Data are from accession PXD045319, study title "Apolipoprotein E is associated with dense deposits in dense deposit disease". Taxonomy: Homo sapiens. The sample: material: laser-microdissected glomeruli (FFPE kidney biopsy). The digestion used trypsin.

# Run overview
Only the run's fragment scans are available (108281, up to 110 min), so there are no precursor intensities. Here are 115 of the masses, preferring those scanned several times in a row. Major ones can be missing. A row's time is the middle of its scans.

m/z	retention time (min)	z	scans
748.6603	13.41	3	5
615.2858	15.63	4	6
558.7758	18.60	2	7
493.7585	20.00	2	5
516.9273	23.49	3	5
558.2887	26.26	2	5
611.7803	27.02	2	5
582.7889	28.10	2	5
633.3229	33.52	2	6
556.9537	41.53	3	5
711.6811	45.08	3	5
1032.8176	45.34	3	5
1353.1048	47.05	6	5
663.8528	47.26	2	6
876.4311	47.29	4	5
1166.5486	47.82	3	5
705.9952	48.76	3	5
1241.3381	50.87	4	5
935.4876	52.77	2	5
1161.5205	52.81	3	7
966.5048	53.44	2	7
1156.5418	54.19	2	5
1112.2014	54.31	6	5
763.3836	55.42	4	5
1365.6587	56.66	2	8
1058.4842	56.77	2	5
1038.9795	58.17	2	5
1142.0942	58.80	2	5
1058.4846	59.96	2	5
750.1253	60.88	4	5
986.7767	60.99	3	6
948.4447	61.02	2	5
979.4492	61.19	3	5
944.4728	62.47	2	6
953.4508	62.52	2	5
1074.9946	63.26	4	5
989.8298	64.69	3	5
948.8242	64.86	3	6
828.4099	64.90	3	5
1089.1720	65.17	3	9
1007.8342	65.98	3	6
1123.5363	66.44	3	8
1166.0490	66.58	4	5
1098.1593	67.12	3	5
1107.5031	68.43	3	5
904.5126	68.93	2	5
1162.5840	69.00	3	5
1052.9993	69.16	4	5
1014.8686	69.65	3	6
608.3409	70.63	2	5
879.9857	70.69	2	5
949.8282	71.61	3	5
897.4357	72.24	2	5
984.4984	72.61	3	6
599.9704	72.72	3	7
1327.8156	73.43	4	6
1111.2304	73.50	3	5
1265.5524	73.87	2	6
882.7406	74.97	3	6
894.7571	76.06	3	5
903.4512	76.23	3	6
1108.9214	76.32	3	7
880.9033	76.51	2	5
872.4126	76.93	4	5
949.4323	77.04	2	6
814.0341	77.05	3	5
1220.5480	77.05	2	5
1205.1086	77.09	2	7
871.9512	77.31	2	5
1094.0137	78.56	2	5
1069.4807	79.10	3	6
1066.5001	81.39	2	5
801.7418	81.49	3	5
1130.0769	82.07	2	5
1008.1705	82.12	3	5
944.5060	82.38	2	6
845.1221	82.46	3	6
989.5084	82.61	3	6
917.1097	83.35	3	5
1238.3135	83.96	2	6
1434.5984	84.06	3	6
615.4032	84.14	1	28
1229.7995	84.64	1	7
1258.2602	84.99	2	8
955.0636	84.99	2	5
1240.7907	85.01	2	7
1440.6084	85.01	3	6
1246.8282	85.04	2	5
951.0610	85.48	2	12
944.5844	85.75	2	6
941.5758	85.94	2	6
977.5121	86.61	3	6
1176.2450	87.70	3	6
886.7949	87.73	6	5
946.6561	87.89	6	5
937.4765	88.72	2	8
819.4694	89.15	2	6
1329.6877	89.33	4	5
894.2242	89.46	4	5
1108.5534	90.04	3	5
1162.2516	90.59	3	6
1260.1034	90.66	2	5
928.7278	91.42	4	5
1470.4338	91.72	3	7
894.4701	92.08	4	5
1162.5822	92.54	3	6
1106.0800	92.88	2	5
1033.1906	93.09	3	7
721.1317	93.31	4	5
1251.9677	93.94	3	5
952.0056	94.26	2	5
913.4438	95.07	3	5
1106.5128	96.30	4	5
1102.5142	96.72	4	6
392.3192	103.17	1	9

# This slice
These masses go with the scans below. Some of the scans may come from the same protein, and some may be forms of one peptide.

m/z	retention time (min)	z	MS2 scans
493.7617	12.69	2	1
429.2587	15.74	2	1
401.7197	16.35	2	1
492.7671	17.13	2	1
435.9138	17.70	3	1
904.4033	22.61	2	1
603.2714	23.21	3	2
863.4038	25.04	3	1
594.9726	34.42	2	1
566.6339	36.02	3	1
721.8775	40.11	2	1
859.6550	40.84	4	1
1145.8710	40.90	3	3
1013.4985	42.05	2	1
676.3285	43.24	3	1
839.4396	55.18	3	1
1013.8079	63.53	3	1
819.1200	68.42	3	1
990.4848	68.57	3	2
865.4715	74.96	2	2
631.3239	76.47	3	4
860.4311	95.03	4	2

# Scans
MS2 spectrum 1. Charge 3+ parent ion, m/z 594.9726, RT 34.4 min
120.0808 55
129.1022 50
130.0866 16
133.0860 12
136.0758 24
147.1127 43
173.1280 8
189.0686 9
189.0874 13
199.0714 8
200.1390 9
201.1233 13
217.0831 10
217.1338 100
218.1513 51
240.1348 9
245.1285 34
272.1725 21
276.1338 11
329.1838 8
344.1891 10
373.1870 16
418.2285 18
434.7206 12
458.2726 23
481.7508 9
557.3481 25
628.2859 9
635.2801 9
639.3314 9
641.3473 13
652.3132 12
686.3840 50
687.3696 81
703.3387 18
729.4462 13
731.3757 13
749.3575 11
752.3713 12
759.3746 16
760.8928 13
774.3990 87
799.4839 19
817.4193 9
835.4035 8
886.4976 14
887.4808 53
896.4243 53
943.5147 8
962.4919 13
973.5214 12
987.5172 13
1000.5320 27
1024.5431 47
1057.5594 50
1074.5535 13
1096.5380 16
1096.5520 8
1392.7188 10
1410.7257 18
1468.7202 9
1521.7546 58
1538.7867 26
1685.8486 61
Interpretation: PFQESGLHLSPTAAEAK, confident
Matched peaks:
| m/z | ion |
|---|---|
| 147.1127 | y1 |
| 218.1513 | y2 |
| 418.2285 | y4 |
| 687.3696 | y7 |
| 344.1891 | y7^2+ |
| 774.3990 | y8 |
| 887.4808 | y9 |
| 1024.5431 | y10 |
| 641.3473 | y13^2+ |
| 1410.7257 | y14 |
| 1538.7867 | y15 |
| 1685.8486 | y16 |
| 245.1285 | b2 |
| 373.1870 | b3 |
| 759.3746 | b7 |
| 896.4243 | b8 |
| 1096.5380 | b10 |
| 129.1022 | y1-H2O |
| 130.0866 | y1-NH3 |
| 200.1390 | y2-H2O |
| 201.1233 | y2-NH3 |
| 329.1838 | y3-H2O |
| 1392.7188 | y14-H2O |
| 1521.7546 | y15-NH3 |
| 760.8928 | y15-H2O^2+ |
| 217.1338 | a2 |
| 731.3757 | a7 |
| 189.0874 | internal-ES-CO |
| 199.0714 | internal-ES-H2O |
| 217.0831 | internal-ES |
| 276.1338 | internal-FQ |
| 120.0808 | imm(F) |

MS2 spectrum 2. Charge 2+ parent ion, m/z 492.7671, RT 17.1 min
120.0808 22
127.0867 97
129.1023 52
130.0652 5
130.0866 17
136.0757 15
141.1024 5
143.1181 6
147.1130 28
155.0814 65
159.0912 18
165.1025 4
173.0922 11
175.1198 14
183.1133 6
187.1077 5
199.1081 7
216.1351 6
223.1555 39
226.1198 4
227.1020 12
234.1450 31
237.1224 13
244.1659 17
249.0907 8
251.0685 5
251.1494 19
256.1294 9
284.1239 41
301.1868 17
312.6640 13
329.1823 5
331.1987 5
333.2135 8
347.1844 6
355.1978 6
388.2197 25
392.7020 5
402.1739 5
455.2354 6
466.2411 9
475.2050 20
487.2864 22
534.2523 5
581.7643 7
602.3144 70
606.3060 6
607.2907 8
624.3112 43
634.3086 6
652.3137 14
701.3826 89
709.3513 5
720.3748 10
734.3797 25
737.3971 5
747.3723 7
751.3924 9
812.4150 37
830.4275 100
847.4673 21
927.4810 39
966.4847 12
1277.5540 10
Interpretation: HINTWVSK, confident
Matched peaks:
| m/z | ion |
|---|---|
| 147.1130 | y1 |
| 234.1450 | y2 |
| 333.2135 | y3 |
| 734.3797 | y6 |
| 847.4673 | y7 |
| 251.1494 | b2 |
| 466.2411 | b4 |
| 751.3924 | b6 |
| 129.1023 | y1-H2O |
| 130.0866 | y1-NH3 |
| 216.1351 | y2-H2O |
| 347.1844 | b3-H2O |
| 634.3086 | b5-H2O |
| 223.1555 | a2 |
| 329.1823 | internal-INT |
| 159.0912 | imm(W) |
Another precursor seems to contribute: GPEVDVSGPK (2+, m/z 492.75): b2 155.0814, y2 244.1659, b3 284.1239, y3 301.1868, y4 388.2197, y5 487.2864, y6 602.3144, y7 701.3826, y8 830.4275, y9 927.4810

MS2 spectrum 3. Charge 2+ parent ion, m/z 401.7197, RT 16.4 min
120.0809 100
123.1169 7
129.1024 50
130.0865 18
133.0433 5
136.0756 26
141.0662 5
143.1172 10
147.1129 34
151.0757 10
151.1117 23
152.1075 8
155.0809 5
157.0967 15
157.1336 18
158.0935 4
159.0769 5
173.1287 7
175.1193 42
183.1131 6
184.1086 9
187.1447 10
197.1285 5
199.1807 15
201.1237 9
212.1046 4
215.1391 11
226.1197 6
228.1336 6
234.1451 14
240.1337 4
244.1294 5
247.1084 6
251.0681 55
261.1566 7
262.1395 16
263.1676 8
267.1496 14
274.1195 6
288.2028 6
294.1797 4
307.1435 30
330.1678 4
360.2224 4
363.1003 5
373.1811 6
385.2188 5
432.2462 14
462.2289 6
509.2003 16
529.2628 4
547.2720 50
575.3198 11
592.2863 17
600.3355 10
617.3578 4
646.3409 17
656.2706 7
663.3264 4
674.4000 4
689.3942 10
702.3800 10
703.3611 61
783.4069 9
Interpretation: VGVN[+0.9840]GLDK, confident
Matched peaks:
| m/z | ion |
|---|---|
| 147.1129 | y1 |
| 262.1395 | y2 |
| 432.2462 | y4 |
| 547.2720 | y5 |
| 646.3409 | y6 |
| 703.3611 | y7 |
| 157.0967 | b2 |
| 130.0865 | y1-NH3 |
| 244.1294 | y2-H2O |
| 529.2628 | y5-H2O |
| 129.1024 | a2 |

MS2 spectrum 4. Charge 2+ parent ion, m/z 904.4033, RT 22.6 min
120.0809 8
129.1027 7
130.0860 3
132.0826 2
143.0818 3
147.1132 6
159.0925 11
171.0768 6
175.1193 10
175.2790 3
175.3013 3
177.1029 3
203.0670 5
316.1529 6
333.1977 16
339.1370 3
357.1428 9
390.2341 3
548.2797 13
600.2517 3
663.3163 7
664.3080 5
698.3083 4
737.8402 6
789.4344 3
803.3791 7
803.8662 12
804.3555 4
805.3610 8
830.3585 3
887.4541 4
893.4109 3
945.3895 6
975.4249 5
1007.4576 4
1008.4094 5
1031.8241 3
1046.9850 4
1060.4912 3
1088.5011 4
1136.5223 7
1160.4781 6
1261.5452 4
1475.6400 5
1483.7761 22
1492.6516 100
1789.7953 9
Interpretation: SDLPGSDKDTEDGSAWK, confident
Matched peaks:
| m/z | ion |
|---|---|
| 147.1132 | y1 |
| 333.1977 | y2 |
| 548.2797 | y5 |
| 663.3163 | y6 |
| 893.4109 | y8 |
| 1008.4094 | y9 |
| 1136.5223 | y10 |
| 698.3083 | y13^2+ |
| 1492.6516 | y14 |
| 803.3791 | y15^2+ |
| 203.0670 | b2 |
| 316.1529 | b3 |
| 1475.6400 | b15 |
| 129.1027 | y1-H2O |
| 130.0860 | y1-NH3 |
| 737.8402 | y14-H2O^2+ |
| 357.1428 | internal-PGSD |
| 159.0925 | imm(W) |

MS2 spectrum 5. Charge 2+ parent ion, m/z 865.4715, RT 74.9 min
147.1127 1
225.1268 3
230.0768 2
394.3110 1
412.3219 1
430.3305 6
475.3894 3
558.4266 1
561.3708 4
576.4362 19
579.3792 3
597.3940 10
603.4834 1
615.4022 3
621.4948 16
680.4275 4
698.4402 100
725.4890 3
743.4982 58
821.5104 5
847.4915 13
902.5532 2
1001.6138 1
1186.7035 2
Interpretation: DNSQVNAVTVLTLLDK, probable
Matched peaks:
| m/z | ion |
|---|---|
| 147.1127 | y1 |
| 902.5532 | y8 |
| 1001.6138 | y9 |
| 1186.7035 | y11 |
| 230.0768 | b2 |

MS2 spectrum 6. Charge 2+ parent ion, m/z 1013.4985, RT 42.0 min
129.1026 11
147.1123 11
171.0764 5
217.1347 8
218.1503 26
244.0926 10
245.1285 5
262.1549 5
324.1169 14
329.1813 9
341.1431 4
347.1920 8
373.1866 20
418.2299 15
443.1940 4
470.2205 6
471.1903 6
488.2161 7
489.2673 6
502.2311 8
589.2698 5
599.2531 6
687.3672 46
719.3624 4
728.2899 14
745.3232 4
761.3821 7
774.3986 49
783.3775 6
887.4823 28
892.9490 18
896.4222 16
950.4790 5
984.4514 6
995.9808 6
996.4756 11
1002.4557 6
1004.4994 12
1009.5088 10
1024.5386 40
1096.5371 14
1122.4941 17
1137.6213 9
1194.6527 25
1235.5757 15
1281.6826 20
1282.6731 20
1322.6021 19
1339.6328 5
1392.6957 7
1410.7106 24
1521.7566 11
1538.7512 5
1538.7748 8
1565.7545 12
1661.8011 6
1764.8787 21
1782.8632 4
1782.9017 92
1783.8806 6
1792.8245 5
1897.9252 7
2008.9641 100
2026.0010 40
Relative to scan 1, the neutral mass is about 243.09 Da heavier. Shared peaks include that scan's y2, y4, y7, y8, y9, y10, y14 and y15. Shifted by that mass: scan 1's b2 to 488.2161 (b4 here), b7 to 1002.4557 (b9 here), b10 to 1339.6328 (b12 here).
Interpretation: QDPFQESGLHLSPTAAEAK, confident
Matched peaks:
| m/z | ion |
|---|---|
| 147.1123 | y1 |
| 218.1503 | y2 |
| 347.1920 | y3 |
| 418.2299 | y4 |
| 489.2673 | y5 |
| 687.3672 | y7 |
| 774.3986 | y8 |
| 887.4823 | y9 |
| 1024.5386 | y10 |
| 1137.6213 | y11 |
| 1194.6527 | y12 |
| 1281.6826 | y13 |
| 1410.7106 | y14 |
| 1538.7748 | y15 |
| 1782.9017 | y17 |
| 1897.9252 | y18 |
| 244.0926 | b2 |
| 341.1431 | b3 |
| 488.2161 | b4 |
| 745.3232 | b6 |
| 1002.4557 | b9 |
| 1339.6328 | b12 |
| 129.1026 | y1-H2O |
| 329.1813 | y3-H2O |
| 1392.6957 | y14-H2O |
| 1521.7566 | y15-NH3 |
| 761.3821 | y15-NH3^2+ |
| 1764.8787 | y17-H2O |
| 324.1169 | b3-NH3 |
| 471.1903 | b4-NH3 |
| 599.2531 | b5-NH3 |
| 728.2899 | b6-NH3 |
| 984.4514 | b9-H2O |
| 1122.4941 | b10-NH3 |
| 1235.5757 | b11-NH3 |
| 1322.6021 | b12-NH3 |
| 1661.8011 | b16-H2O |
| 896.4222 | b17-NH3^2+ |
| 1004.4994 | prec-H2O^2+ |
| 217.1347 | internal-PF-CO |
| 245.1285 | internal-PF |
| 373.1866 | internal-PFQ |
| 502.2311 | internal-PFQE |

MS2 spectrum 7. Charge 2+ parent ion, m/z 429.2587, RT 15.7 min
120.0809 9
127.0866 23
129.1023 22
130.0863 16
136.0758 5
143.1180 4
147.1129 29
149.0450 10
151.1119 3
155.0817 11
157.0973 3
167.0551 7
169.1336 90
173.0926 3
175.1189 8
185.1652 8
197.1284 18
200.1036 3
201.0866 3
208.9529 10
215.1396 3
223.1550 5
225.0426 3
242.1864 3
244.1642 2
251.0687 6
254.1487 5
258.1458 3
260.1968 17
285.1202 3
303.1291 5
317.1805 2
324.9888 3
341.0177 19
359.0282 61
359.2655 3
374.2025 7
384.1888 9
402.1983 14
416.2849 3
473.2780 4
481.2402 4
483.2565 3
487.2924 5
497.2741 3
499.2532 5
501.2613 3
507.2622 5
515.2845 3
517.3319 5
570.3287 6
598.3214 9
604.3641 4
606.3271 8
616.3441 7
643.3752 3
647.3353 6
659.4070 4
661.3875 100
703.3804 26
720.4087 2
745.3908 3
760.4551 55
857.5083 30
Interpretation: PVGSTGVIK, probable
Matched peaks:
| m/z | ion |
|---|---|
| 147.1129 | y1 |
| 260.1968 | y2 |
| 359.2655 | y3 |
| 416.2849 | y4 |
| 517.3319 | y5 |
| 604.3641 | y6 |
| 661.3875 | y7 |
| 760.4551 | y8 |
| 197.1284 | b2 |
| 254.1487 | b3 |
| 499.2532 | b6 |
| 598.3214 | b7 |
| 129.1023 | y1-H2O |
| 130.0863 | y1-NH3 |
| 242.1864 | y2-H2O |
| 643.3752 | y7-H2O |
| 481.2402 | b6-H2O |
| 169.1336 | a2 |
| 857.5083 | prec |
| 157.0973 | internal-VG |
| 258.1458 | internal-TGV |
| 303.1291 | internal-GSTG |

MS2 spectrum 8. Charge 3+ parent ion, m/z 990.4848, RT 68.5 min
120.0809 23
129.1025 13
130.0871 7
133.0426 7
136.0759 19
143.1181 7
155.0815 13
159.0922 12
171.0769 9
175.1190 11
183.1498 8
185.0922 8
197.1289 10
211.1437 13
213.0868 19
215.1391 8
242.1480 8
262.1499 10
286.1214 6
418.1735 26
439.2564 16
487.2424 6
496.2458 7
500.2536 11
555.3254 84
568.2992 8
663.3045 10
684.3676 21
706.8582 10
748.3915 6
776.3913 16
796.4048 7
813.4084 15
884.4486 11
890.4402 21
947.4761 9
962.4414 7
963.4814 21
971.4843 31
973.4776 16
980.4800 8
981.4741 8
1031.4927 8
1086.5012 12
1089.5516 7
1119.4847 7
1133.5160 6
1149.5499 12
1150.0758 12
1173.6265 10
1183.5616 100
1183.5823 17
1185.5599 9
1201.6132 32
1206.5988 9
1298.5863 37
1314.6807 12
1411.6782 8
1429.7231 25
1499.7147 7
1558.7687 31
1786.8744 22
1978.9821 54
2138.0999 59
Interpretation: RLDDYLNTPLLDEIDPDSAEEPPVSR, confident
Matched peaks:
| m/z | ion |
|---|---|
| 175.1190 | y1 |
| 262.1499 | y2 |
| 555.3254 | y5 |
| 684.3676 | y6 |
| 813.4084 | y7 |
| 884.4486 | y8 |
| 971.4843 | y9 |
| 1086.5012 | y10 |
| 1183.5616 | y11 |
| 1298.5863 | y12 |
| 1411.6782 | y13 |
| 1978.9821 | y18 |
| 500.2536 | b4 |
| 663.3045 | b5 |
| 776.3913 | b6 |
| 890.4402 | b7 |
| 496.2458 | b8^2+ |
| 1201.6132 | b10 |
| 1314.6807 | b11 |
| 1429.7231 | b12 |
| 1558.7687 | b13 |
| 1786.8744 | b15 |
| 981.4741 | y18-NH3^2+ |
| 1031.4927 | y19-H2O^2+ |
| 973.4776 | b8-H2O |
| 487.2424 | b8-H2O^2+ |
| 706.8582 | b12-NH3^2+ |
| 1173.6265 | a10 |
| 183.1498 | internal-PL-CO |
| 185.0922 | internal-DP-CO |
| 197.1289 | internal-PV |
| 211.1437 | internal-PL |
| 213.0868 | internal-DP |
| 439.2564 | internal-PLLD |
| 568.2992 | internal-PLLDE |
| 136.0759 | imm(Y) |

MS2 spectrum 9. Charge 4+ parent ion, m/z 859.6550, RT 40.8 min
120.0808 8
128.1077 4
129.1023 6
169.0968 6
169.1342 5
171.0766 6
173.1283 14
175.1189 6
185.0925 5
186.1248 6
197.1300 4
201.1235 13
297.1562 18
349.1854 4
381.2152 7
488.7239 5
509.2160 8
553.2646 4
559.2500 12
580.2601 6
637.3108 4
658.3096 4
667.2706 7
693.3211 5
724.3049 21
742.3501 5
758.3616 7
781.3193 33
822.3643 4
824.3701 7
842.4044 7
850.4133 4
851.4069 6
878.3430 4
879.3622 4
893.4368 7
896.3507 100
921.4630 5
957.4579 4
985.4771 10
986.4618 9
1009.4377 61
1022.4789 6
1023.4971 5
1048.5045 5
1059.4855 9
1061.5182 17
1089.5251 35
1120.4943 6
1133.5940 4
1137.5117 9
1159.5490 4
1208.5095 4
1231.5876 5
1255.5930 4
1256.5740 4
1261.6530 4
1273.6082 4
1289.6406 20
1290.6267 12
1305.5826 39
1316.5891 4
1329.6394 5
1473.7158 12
Interpretation: VTPTEEHVEGPLPSPVTN[+0.9840]GTSPAQLN[+0.9840]GGSAC[+57.0215]SSR, probable
Matched peaks:
| m/z | ion |
|---|---|
| 175.1189 | y1 |
| 349.1854 | y3 |
| 509.2160 | y4 |
| 580.2601 | y5 |
| 724.3049 | y7 |
| 781.3193 | y8 |
| 896.3507 | y9 |
| 1009.4377 | y10 |
| 1137.5117 | y11 |
| 1305.5826 | y13 |
| 201.1235 | b2 |
| 893.4368 | b8 |
| 1022.4789 | b9 |
| 1289.6406 | b12 |
| 1473.7158 | b14 |
| 878.3430 | y9-H2O |
| 824.3701 | y17-H2O^2+ |
| 381.2152 | b4-H2O |
| 173.1283 | a2 |
| 169.0968 | internal-PA |
| 169.1342 | internal-PV-CO |
| 185.0925 | internal-PS |
| 197.1300 | internal-PV |
| 297.1562 | internal-PAQ |
| 693.3211 | internal-PTEEHV |

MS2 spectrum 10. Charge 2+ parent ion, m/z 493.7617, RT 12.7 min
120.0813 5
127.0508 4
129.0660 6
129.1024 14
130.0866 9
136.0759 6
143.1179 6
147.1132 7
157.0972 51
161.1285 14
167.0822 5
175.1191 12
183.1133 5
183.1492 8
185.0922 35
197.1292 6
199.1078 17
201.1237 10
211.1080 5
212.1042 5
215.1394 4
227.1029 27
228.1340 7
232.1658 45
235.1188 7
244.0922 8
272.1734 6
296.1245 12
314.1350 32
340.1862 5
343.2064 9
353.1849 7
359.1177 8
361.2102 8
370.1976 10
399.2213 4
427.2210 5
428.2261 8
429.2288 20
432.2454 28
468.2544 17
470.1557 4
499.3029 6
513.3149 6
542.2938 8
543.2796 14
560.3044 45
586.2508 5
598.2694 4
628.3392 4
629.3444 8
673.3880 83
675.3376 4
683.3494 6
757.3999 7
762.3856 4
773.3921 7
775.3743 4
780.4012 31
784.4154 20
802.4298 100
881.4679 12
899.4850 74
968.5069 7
Interpretation: SPELQAEAK[+14.0157], possible or SPELQAE[+14.0157]AK, unlikely
Positional isomers that this scan does not fully resolve.
Matched peaks under the best match:
| m/z | ion |
|---|---|
| 161.1285 | y1 |
| 232.1658 | y2 |
| 361.2102 | y3 |
| 432.2454 | y4 |
| 560.3044 | y5 |
| 673.3880 | y6 |
| 802.4298 | y7 |
| 899.4850 | y8 |
| 185.0922 | b2 |
| 314.1350 | b3 |
| 427.2210 | b4 |
| 143.1179 | y1-H2O |
| 215.1394 | y2-NH3 |
| 542.2938 | y5-H2O |
| 543.2796 | y5-NH3 |
| 784.4154 | y7-H2O |
| 881.4679 | y8-H2O |
| 167.0822 | b2-H2O |
| 296.1245 | b3-H2O |
| 157.0972 | a2 |
| 399.2213 | a4 |
| 199.1078 | internal-PE-CO |
| 227.1029 | internal-PE |
| 340.1862 | internal-PEL |

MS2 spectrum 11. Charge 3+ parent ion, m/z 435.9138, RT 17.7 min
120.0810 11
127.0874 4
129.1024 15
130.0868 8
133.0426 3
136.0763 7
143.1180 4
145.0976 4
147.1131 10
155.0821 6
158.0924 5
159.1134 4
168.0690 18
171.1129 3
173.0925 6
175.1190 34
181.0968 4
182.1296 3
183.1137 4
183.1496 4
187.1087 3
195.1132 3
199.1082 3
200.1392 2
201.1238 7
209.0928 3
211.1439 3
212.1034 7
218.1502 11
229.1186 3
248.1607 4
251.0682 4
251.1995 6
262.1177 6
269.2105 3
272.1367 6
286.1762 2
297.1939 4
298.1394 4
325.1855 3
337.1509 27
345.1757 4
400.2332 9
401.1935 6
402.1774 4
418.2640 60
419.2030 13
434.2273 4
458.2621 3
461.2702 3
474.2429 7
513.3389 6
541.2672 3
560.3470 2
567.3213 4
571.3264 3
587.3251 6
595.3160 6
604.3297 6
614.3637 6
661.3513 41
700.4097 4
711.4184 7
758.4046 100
Interpretation: unassigned

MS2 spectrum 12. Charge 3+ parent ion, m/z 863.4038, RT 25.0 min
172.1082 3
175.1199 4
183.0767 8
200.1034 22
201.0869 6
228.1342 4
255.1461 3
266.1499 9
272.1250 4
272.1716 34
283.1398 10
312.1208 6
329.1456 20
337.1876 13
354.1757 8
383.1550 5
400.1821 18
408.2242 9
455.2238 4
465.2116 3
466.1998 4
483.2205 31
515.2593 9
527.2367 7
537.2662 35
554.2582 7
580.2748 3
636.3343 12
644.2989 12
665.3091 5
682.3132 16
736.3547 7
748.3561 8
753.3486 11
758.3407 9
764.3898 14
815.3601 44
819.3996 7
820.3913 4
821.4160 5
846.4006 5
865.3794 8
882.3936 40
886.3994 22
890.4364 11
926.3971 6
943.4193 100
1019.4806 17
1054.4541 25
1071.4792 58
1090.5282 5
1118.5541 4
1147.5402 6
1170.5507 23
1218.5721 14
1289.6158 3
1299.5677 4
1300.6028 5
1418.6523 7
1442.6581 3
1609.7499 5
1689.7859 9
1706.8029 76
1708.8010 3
Interpretation: AQEAPGQAEPPAAAEVQGAGNENEPR, confident
Matched peaks:
| m/z | ion |
|---|---|
| 175.1199 | y1 |
| 272.1716 | y2 |
| 515.2593 | y4 |
| 644.2989 | y5 |
| 758.3407 | y6 |
| 815.3601 | y7 |
| 886.3994 | y8 |
| 943.4193 | y9 |
| 1071.4792 | y10 |
| 1170.5507 | y11 |
| 1609.7499 | y16 |
| 1706.8029 | y17 |
| 200.1034 | b2 |
| 329.1456 | b3 |
| 400.1821 | b4 |
| 554.2582 | b6 |
| 682.3132 | b7 |
| 753.3486 | b8 |
| 882.3936 | b9 |
| 1147.5402 | b12 |
| 1218.5721 | b13 |
| 1289.6158 | b14 |
| 1418.6523 | b15 |
| 255.1461 | y2-NH3 |
| 926.3971 | y9-NH3 |
| 1054.4541 | y10-NH3 |
| 527.2367 | y10-H2O^2+ |
| 1689.7859 | y17-NH3 |
| 183.0767 | b2-NH3 |
| 312.1208 | b3-NH3 |
| 383.1550 | b4-NH3 |
| 172.1082 | a2 |
| 201.0869 | internal-EA |
| 228.1342 | internal-VQ |
| 266.1499 | internal-PPA |
| 272.1250 | internal-AAE |
| 283.1398 | internal-PGQ |
| 337.1876 | internal-PPAA |
| 354.1757 | internal-APGQ |
| 408.2242 | internal-PPAAA |
| 483.2205 | internal-PGQAE |
| 537.2662 | internal-PPAAAE |
| 580.2748 | internal-PGQAEP |

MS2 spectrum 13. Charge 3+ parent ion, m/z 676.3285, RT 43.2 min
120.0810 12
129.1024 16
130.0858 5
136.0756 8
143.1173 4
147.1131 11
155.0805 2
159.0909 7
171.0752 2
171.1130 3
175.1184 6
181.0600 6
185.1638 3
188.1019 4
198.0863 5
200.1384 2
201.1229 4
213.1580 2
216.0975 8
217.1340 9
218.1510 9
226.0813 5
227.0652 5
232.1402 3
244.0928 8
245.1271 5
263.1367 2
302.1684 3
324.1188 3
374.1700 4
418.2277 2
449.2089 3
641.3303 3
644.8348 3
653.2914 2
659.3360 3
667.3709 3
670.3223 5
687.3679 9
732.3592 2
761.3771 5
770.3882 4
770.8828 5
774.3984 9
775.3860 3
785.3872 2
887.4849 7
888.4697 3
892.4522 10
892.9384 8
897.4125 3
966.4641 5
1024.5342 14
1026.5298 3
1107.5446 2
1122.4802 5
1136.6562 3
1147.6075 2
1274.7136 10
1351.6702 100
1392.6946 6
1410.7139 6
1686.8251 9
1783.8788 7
Against scan 6, the neutral mass is about 0.98 Da heavier. Recurring here: that scan's y1, y2, y4, y7, y8, y9, y10 and y14. Shifted by that mass: scan 6's y17 to 1783.8788.
Interpretation: QDPFQ[+0.9840]ESGLHLSPTAAEAK, probable
Matched peaks:
| m/z | ion |
|---|---|
| 147.1131 | y1 |
| 218.1510 | y2 |
| 418.2277 | y4 |
| 687.3679 | y7 |
| 774.3984 | y8 |
| 887.4849 | y9 |
| 1024.5342 | y10 |
| 1410.7139 | y14 |
| 770.3882 | y15^2+ |
| 1686.8251 | y16 |
| 1783.8788 | y17 |
| 892.4522 | y17^2+ |
| 244.0928 | b2 |
| 129.1024 | y1-H2O |
| 130.0858 | y1-NH3 |
| 200.1384 | y2-H2O |
| 201.1229 | y2-NH3 |
| 1392.6946 | y14-H2O |
| 761.3771 | y15-H2O^2+ |
| 226.0813 | b2-H2O |
| 227.0652 | b2-NH3 |
| 324.1188 | b3-NH3 |
| 1122.4802 | b10-H2O |
| 216.0975 | a2 |
| 670.3223 | prec-H2O^3+ |
| 374.1700 | internal-PFQ[+0.9840] |
| 120.0810 | imm(F) |

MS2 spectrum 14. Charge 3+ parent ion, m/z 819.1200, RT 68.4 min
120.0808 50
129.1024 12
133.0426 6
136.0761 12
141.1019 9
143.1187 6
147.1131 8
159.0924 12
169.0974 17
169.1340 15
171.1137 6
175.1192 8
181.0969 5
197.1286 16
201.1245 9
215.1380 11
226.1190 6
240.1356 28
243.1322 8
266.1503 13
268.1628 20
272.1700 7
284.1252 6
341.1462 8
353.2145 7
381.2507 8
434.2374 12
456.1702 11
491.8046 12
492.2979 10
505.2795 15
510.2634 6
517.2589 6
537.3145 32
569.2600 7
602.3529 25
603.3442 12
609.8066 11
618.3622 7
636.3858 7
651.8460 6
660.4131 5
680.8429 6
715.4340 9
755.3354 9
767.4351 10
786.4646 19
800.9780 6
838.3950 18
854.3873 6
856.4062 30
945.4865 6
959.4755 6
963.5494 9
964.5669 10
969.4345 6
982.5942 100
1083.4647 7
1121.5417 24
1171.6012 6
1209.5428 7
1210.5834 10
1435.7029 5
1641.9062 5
Interpretation: DPAGDISVTPPAPAALPVALPTVASK, probable
Matched peaks:
| m/z | ion |
|---|---|
| 147.1131 | y1 |
| 602.3529 | y6 |
| 715.4340 | y7 |
| 786.4646 | y8 |
| 982.5942 | y10 |
| 491.8046 | y10^2+ |
| 284.1252 | b3 |
| 341.1462 | b4 |
| 456.1702 | b5 |
| 569.2600 | b6 |
| 856.4062 | b9 |
| 1121.5417 | b12 |
| 129.1024 | y1-H2O |
| 838.3950 | b9-H2O |
| 226.1190 | internal-PAG |
| 240.1356 | internal-APA |
| 266.1503 | internal-PPA |
| 381.2507 | internal-ALPV |
| 434.2374 | internal-PPAPA |
| 505.2795 | internal-PPAPAA |

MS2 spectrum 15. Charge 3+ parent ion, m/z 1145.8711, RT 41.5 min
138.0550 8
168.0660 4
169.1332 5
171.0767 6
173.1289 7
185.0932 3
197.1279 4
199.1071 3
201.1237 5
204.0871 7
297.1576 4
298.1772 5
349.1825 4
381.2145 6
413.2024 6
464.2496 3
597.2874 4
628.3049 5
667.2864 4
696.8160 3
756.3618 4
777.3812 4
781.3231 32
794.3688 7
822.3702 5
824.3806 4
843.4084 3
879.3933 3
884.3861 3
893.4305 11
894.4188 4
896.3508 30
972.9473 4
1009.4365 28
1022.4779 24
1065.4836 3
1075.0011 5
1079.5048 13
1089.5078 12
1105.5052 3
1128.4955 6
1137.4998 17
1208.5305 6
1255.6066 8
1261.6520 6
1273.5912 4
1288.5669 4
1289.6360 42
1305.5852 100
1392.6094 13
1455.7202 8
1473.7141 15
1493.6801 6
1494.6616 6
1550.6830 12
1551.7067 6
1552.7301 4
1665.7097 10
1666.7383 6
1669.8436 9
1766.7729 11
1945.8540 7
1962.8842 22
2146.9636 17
Same neutral mass as scan 9, in a different charge state. The peaks in common include that scan's b12, b14, y3, y8, y9, y10, y11 and y13.
Interpretation: VTPTEEHVEGPLPSPVTN[+0.9840]GTSPAQLN[+0.9840]GGSAC[+57.0215]SSR, confident
Matched peaks:
| m/z | ion |
|---|---|
| 349.1825 | y3 |
| 667.2864 | y6 |
| 781.3231 | y8 |
| 896.3508 | y9 |
| 1009.4365 | y10 |
| 1137.4998 | y11 |
| 1208.5305 | y12 |
| 1305.5852 | y13 |
| 1392.6094 | y14 |
| 696.8160 | y14^2+ |
| 1493.6801 | y15 |
| 1550.6830 | y16 |
| 1665.7097 | y17 |
| 1766.7729 | y18 |
| 1962.8842 | y20 |
| 2146.9636 | y22 |
| 201.1237 | b2 |
| 298.1772 | b3 |
| 794.3688 | b7 |
| 893.4305 | b8 |
| 1022.4779 | b9 |
| 1079.5048 | b10 |
| 1289.6360 | b12 |
| 1473.7141 | b14 |
| 1669.8436 | b16 |
| 1288.5669 | y13-NH3 |
| 1945.8540 | y20-NH3 |
| 972.9473 | y20-H2O^2+ |
| 1065.4836 | y22-NH3^2+ |
| 381.2145 | b4-H2O |
| 1455.7202 | b14-H2O |
| 173.1289 | a2 |
| 169.1332 | internal-PV-CO |
| 185.0932 | internal-PS |
| 197.1279 | internal-PV |
| 199.1071 | internal-TP |
| 297.1576 | internal-PAQ |
| 413.2024 | internal-PVTN[+0.9840] |
| 597.2874 | internal-PSPVTN[+0.9840] |

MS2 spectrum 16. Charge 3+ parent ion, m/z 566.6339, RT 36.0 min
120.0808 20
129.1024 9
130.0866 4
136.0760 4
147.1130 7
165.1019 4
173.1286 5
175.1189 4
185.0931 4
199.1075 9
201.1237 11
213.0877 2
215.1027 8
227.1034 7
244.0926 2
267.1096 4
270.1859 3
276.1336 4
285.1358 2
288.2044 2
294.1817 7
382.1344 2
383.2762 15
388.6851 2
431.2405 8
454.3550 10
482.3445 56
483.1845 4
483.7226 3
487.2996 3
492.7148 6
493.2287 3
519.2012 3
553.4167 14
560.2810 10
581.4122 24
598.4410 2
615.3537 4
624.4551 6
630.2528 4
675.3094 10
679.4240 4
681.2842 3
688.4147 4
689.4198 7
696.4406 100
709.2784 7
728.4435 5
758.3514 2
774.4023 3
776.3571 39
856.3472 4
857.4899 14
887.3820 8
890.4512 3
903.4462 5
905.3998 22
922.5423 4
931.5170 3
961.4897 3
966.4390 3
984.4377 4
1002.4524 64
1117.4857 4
Interpretation: RLLVVDPETDEHFK, confident
Matched peaks:
| m/z | ion |
|---|---|
| 147.1130 | y1 |
| 294.1817 | y2 |
| 431.2405 | y3 |
| 560.2810 | y4 |
| 675.3094 | y5 |
| 776.3571 | y6 |
| 388.6851 | y6^2+ |
| 905.3998 | y7 |
| 1002.4524 | y8 |
| 1117.4857 | y9 |
| 383.2762 | b3 |
| 482.3445 | b4 |
| 581.4122 | b5 |
| 696.4406 | b6 |
| 922.5423 | b8 |
| 129.1024 | y1-H2O |
| 130.0866 | y1-NH3 |
| 758.3514 | y6-H2O |
| 887.3820 | y7-H2O |
| 984.4377 | y8-H2O |
| 553.4167 | a5 |
| 185.0931 | internal-DP-CO |
| 199.1075 | internal-PE-CO |
| 213.0877 | internal-DP |
| 215.1027 | internal-VD |
| 227.1034 | internal-PE |
| 267.1096 | internal-EH |
| 285.1358 | internal-HF |
| 382.1344 | internal-DEH |
| 483.1845 | internal-TDEH |
| 709.2784 | internal-PETDEH |
| 120.0808 | imm(F) |

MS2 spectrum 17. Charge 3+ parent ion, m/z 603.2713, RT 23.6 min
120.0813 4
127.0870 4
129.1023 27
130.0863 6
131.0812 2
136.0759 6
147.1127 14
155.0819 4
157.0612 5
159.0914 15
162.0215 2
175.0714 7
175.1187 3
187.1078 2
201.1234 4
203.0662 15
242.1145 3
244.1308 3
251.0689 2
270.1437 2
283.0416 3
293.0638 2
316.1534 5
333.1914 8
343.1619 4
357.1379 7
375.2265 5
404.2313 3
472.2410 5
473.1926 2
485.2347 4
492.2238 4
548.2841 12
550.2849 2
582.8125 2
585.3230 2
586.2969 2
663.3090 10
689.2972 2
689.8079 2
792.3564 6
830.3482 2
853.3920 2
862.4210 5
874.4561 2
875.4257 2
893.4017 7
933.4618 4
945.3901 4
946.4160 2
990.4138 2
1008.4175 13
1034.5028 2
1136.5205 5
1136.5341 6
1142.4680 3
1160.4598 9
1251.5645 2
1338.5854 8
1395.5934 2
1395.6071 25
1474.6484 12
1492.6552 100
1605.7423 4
The same neutral mass as scan 4, at another charge. The peaks in common include that scan's y1, y2, y5, y6, y8, y9, y10 and y14.
Interpretation: SDLPGSDKDTEDGSAWK, confident
Matched peaks:
| m/z | ion |
|---|---|
| 147.1127 | y1 |
| 333.1914 | y2 |
| 404.2313 | y3 |
| 548.2841 | y5 |
| 663.3090 | y6 |
| 792.3564 | y7 |
| 893.4017 | y8 |
| 1008.4175 | y9 |
| 1136.5205 | y10 |
| 1251.5645 | y11 |
| 1338.5854 | y12 |
| 1395.6071 | y13 |
| 1492.6552 | y14 |
| 1605.7423 | y15 |
| 203.0662 | b2 |
| 316.1534 | b3 |
| 129.1023 | y1-H2O |
| 130.0863 | y1-NH3 |
| 990.4138 | y9-H2O |
| 689.2972 | y13-H2O^2+ |
| 1474.6484 | y14-H2O |
| 175.0714 | a2 |
| 127.0870 | internal-PG-CO |
| 155.0819 | internal-PG |
| 242.1145 | internal-PGS |
| 244.1308 | internal-DK |
| 485.2347 | internal-PGSDK |
| 159.0914 | imm(W) |

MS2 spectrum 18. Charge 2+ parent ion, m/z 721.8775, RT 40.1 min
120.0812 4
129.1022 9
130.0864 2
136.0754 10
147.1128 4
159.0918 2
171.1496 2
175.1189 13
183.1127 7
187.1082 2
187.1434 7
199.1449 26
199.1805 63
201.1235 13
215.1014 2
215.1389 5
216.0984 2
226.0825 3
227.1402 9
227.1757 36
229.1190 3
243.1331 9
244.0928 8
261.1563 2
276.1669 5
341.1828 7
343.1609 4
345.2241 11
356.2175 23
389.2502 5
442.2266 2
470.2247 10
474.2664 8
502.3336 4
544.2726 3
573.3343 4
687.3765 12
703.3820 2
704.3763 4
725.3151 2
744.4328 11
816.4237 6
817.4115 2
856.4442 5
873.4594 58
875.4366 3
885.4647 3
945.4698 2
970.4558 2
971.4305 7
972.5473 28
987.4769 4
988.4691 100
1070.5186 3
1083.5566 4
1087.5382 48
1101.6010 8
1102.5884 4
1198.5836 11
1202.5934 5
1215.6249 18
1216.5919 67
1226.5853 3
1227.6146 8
Interpretation: LIEVN[+0.9840]GQ[+0.9840]NVEGLR, probable
Matched peaks:
| m/z | ion |
|---|---|
| 175.1189 | y1 |
| 345.2241 | y3 |
| 474.2664 | y4 |
| 573.3343 | y5 |
| 687.3765 | y6 |
| 816.4237 | y7 |
| 988.4691 | y9 |
| 1087.5382 | y10 |
| 544.2726 | y10^2+ |
| 227.1757 | b2 |
| 356.2175 | b3 |
| 970.4558 | y9-H2O |
| 1070.5186 | y10-NH3 |
| 199.1805 | a2 |
| 187.1082 | internal-VN[+0.9840]-CO |
| 201.1235 | internal-EV-CO |
| 215.1014 | internal-VN[+0.9840] |
| 215.1389 | internal-IE-CO |
| 216.0984 | internal-Q[+0.9840]N-CO |
| 229.1190 | internal-EV |
| 243.1331 | internal-IE |
| 244.0928 | internal-Q[+0.9840]N |
| 343.1609 | internal-Q[+0.9840]NV |

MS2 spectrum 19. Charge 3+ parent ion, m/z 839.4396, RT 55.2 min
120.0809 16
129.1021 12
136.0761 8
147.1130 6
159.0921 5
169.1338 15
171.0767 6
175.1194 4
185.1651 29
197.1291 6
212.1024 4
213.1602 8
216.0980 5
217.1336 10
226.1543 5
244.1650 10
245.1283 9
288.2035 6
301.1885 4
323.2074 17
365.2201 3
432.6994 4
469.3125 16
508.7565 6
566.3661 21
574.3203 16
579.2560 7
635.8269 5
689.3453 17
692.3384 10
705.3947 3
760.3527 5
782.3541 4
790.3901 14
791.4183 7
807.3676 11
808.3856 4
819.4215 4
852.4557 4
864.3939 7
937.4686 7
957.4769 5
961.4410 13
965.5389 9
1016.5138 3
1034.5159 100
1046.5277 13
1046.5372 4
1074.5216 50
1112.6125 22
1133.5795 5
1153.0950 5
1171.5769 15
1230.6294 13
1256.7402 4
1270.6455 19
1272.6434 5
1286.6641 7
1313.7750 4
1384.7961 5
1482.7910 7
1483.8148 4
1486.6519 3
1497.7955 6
Interpretation: VIPSQEHLN[+0.9840]GPLPVPFTN[+0.9840]GEIQK, probable
Matched peaks:
| m/z | ion |
|---|---|
| 147.1130 | y1 |
| 574.3203 | y5 |
| 689.3453 | y6 |
| 790.3901 | y7 |
| 937.4686 | y8 |
| 1034.5159 | y9 |
| 1133.5795 | y10 |
| 1230.6294 | y11 |
| 1497.7955 | y14 |
| 213.1602 | b2 |
| 791.4183 | b7 |
| 1286.6641 | b12 |
| 1482.7910 | b14 |
| 129.1021 | y1-H2O |
| 1016.5138 | y9-H2O |
| 508.7565 | y9-H2O^2+ |
| 185.1651 | a2 |
| 365.2201 | internal-GPLP |
| 579.2560 | internal-PSQEH |
| 692.3384 | internal-PSQEHL |
| 120.0809 | imm(F) |

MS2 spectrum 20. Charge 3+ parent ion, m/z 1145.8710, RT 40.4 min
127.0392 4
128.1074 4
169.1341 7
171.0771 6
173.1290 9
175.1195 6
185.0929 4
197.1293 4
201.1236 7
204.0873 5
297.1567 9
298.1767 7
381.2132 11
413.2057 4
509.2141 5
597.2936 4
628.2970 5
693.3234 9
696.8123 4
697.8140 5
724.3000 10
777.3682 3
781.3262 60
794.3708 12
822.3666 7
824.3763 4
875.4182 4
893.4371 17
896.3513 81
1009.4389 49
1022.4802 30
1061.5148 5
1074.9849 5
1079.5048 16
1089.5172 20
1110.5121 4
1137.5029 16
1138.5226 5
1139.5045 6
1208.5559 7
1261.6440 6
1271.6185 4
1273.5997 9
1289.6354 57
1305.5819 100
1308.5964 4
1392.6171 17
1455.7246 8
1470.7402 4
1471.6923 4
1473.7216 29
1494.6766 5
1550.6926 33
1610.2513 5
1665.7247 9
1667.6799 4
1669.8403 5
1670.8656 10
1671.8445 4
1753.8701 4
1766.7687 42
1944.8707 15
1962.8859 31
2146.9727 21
Same neutral mass as scan 9, in a different charge state and at about the same time. Recurring here: that scan's y1, y4, y7, y8, y9, y10, y11 and y13.
Interpretation: VTPTEEHVEGPLPSPVTN[+0.9840]GTSPAQLN[+0.9840]GGSAC[+57.0215]SSR, confident
Matched peaks:
| m/z | ion |
|---|---|
| 175.1195 | y1 |
| 509.2141 | y4 |
| 724.3000 | y7 |
| 781.3262 | y8 |
| 896.3513 | y9 |
| 1009.4389 | y10 |
| 1137.5029 | y11 |
| 1305.5819 | y13 |
| 1392.6171 | y14 |
| 696.8123 | y14^2+ |
| 1550.6926 | y16 |
| 1665.7247 | y17 |
| 1766.7687 | y18 |
| 1962.8859 | y20 |
| 2146.9727 | y22 |
| 201.1236 | b2 |
| 298.1767 | b3 |
| 794.3708 | b7 |
| 893.4371 | b8 |
| 1022.4802 | b9 |
| 1079.5048 | b10 |
| 1289.6354 | b12 |
| 1473.7216 | b14 |
| 1669.8403 | b16 |
| 1944.8707 | y20-H2O |
| 381.2132 | b4-H2O |
| 875.4182 | b8-H2O |
| 1271.6185 | b12-H2O |
| 1455.7246 | b14-H2O |
| 173.1290 | a2 |
| 1261.6440 | a12 |
| 169.1341 | internal-PV-CO |
| 185.0929 | internal-PS |
| 197.1293 | internal-PV |
| 297.1567 | internal-PAQ |
| 413.2057 | internal-PVTN[+0.9840] |
| 693.3234 | internal-PTEEHV |

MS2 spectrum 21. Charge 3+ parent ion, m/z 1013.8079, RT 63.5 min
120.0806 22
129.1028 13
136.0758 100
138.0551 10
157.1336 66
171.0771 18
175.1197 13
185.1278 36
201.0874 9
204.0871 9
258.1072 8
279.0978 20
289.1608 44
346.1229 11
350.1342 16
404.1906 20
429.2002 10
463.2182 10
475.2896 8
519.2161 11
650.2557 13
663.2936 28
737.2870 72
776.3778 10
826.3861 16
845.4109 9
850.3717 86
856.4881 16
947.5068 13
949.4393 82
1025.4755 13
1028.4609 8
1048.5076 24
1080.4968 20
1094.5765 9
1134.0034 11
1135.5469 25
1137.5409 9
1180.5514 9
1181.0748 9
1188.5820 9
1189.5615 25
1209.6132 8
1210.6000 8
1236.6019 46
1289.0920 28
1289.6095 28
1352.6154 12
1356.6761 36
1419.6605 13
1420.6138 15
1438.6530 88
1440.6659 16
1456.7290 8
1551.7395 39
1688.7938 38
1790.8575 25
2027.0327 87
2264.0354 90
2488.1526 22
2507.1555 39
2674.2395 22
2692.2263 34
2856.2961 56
Interpretation: ALYDAELSQMQTHISDTSVVLSMDN[+0.9840]NR, probable
Matched peaks:
| m/z | ion |
|---|---|
| 175.1197 | y1 |
| 289.1608 | y2 |
| 404.1906 | y3 |
| 519.2161 | y4 |
| 650.2557 | y5 |
| 737.2870 | y6 |
| 850.3717 | y7 |
| 949.4393 | y8 |
| 1048.5076 | y9 |
| 1135.5469 | y10 |
| 1236.6019 | y11 |
| 1438.6530 | y13 |
| 1551.7395 | y14 |
| 2264.0354 | y20 |
| 1289.0920 | y23^2+ |
| 2692.2263 | y24 |
| 185.1278 | b2 |
| 463.2182 | b4 |
| 663.2936 | b6 |
| 776.3778 | b7 |
| 1688.7938 | b15 |
| 1420.6138 | y13-H2O |
| 1080.4968 | y19-NH3^2+ |
| 1180.5514 | y21-NH3^2+ |
| 2488.1526 | y22-H2O |
| 2674.2395 | y24-H2O |
| 845.4109 | b8-H2O |
| 157.1336 | a2 |
| 201.0874 | internal-AE |
| 279.0978 | internal-YD |
| 350.1342 | internal-YDA |
| 429.2002 | internal-DAEL |
| 136.0758 | imm(Y) |

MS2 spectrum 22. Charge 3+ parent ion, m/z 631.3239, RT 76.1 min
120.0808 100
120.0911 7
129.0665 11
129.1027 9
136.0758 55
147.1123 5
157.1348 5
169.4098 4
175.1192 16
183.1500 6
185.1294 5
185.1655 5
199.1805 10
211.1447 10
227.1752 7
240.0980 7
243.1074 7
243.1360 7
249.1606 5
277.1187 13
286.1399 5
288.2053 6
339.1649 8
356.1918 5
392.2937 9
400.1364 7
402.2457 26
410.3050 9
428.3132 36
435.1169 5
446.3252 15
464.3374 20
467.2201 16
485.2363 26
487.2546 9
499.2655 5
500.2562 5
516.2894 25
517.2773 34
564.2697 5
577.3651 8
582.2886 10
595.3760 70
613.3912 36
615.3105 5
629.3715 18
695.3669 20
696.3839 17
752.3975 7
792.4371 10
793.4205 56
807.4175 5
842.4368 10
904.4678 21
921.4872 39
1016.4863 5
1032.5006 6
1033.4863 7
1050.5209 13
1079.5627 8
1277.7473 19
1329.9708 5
Interpretation: QNLEPLFEQ[+0.9840]YINNLR, probable
Matched peaks:
| m/z | ion |
|---|---|
| 175.1192 | y1 |
| 288.2053 | y2 |
| 402.2457 | y3 |
| 516.2894 | y4 |
| 629.3715 | y5 |
| 792.4371 | y6 |
| 921.4872 | y7 |
| 1050.5209 | y8 |
| 243.1074 | b2 |
| 356.1918 | b3 |
| 485.2363 | b4 |
| 582.2886 | b5 |
| 695.3669 | b6 |
| 842.4368 | b7 |
| 499.2655 | y4-NH3 |
| 1032.5006 | y8-H2O |
| 1033.4863 | y8-NH3 |
| 339.1649 | b3-NH3 |
| 467.2201 | b4-H2O |
| 564.2697 | b5-H2O |
| 183.1500 | internal-PL-CO |
| 211.1447 | internal-PL |
| 243.1360 | internal-LE |
| 277.1187 | internal-FE |
| 487.2546 | internal-EPLF |
| 120.0808 | imm(F) |
| 136.0758 | imm(Y) |

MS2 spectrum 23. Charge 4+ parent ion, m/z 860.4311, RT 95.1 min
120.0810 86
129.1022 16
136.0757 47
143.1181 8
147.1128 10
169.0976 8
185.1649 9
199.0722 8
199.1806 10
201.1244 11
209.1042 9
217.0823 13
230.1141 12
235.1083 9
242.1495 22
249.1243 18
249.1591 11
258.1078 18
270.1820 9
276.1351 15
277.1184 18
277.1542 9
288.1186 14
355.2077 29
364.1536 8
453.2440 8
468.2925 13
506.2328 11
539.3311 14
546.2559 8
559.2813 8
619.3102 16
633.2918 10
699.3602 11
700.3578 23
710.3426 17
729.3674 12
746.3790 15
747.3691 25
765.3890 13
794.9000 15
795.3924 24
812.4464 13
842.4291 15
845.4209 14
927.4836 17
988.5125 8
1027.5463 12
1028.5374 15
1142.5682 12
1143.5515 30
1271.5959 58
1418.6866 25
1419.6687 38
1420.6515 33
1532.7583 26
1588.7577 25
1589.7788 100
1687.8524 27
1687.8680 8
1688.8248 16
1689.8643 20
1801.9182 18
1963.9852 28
Interpretation: FQ[+0.9840]SAAIGALQEASEAYLVGLFEDTNLC[+57.0215]AIHAK, probable
Matched peaks:
| m/z | ion |
|---|---|
| 147.1128 | y1 |
| 355.2077 | y3 |
| 468.2925 | y4 |
| 539.3311 | y5 |
| 699.3602 | y6 |
| 812.4464 | y7 |
| 1027.5463 | y9 |
| 1142.5682 | y10 |
| 1271.5959 | y11 |
| 1418.6866 | y12 |
| 1588.7577 | y14 |
| 794.9000 | y14^2+ |
| 1687.8524 | y15 |
| 1963.9852 | y17 |
| 277.1184 | b2 |
| 364.1536 | b3 |
| 506.2328 | b5 |
| 619.3102 | b6 |
| 747.3691 | b8 |
| 988.5125 | b10 |
| 129.1022 | y1-H2O |
| 201.1244 | y2-NH3 |
| 729.3674 | b8-H2O |
| 842.4291 | b9-H2O |
| 249.1243 | a2 |
| 199.0722 | internal-Q[+0.9840]S-H2O |
| 209.1042 | internal-HA |
| 217.0823 | internal-Q[+0.9840]S |
| 230.1141 | internal-SAA |
| 235.1083 | internal-AY |
| 242.1495 | internal-LQ |
| 249.1591 | internal-YL-CO |
| 258.1078 | internal-QE |
| 270.1820 | internal-LVG |
| 277.1542 | internal-YL |
| 288.1186 | internal-Q[+0.9840]SA |
| 120.0810 | imm(F) |
| 136.0757 | imm(Y) |

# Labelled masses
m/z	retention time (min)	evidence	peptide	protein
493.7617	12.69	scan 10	SPELQAEAK[+14.0157] (only a guess)	APOA2, if the peptide is right
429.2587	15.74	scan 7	PVGSTGVIK	-
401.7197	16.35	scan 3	VGVN[+0.9840]GLDK	OSTF1
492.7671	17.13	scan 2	HINTWVSK	SERPINB9
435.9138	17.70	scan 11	no label	-
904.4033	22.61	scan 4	SDLPGSDKDTEDGSAWK	NHERF2
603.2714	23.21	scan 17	SDLPGSDKDTEDGSAWK	NHERF2
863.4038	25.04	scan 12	AQEAPGQAEPPAAAEVQGAGNENEPR	NHERF1
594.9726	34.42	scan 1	PFQESGLHLSPTAAEAK	NHERF2
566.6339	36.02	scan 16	RLLVVDPETDEHFK	NHERF2
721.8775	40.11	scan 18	LIEVN[+0.9840]GQ[+0.9840]NVEGLR	NHERF2
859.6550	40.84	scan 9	VTPTEEHVEGPLPSPVTN[+0.9840]GTSPAQLN[+0.9840]GGSAC[+57.0215]SSR	NHERF2
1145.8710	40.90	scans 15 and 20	VTPTEEHVEGPLPSPVTN[+0.9840]GTSPAQLN[+0.9840]GGSAC[+57.0215]SSR	NHERF2
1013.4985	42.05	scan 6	QDPFQESGLHLSPTAAEAK	NHERF2
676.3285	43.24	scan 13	QDPFQ[+0.9840]ESGLHLSPTAAEAK	NHERF2
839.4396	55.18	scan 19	VIPSQEHLN[+0.9840]GPLPVPFTN[+0.9840]GEIQK	NHERF1
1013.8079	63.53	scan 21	ALYDAELSQMQTHISDTSVVLSMDN[+0.9840]NR	KRT6A (or a close relative), a contaminant
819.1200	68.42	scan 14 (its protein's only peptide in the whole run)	DPAGDISVTPPAPAALPVALPTVASK	PATJ (rests on one peptide)
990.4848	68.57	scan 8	RLDDYLNTPLLDEIDPDSAEEPPVSR	CLIC2
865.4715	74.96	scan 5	DNSQVNAVTVLTLLDK	CAVIN2
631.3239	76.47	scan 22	QNLEPLFEQ[+0.9840]YINNLR	KRT6A (or a close relative), a contaminant
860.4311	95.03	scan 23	FQ[+0.9840]SAAIGALQEASEAYLVGLFEDTNLC[+57.0215]AIHAK	H3-3A

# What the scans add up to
- Scans 1, 4, 6, 9, 13, 15, 16, 17, 18 and 20: 6 peptides of Na(+)/H(+) exchange regulatory cofactor NHE-RF2 (NHERF2, Q15599). These scans cover residues 196-208, 224-237 and 241-310 of its 337 residues.
- Scans 12 and 19: 2 peptides of Na(+)/H(+) exchange regulatory cofactor NHE-RF1 (NHERF1, O14745). These scans cover residues 113-138 and 244-266 of its 358 residues.
- Scans 21 and 22: 2 peptides of Keratin, type II cytoskeletal 6A (KRT6A, P02538), a common contaminant. These scans cover residues 208-222 and 300-326 of its 564 residues. Each could also come from a close relative.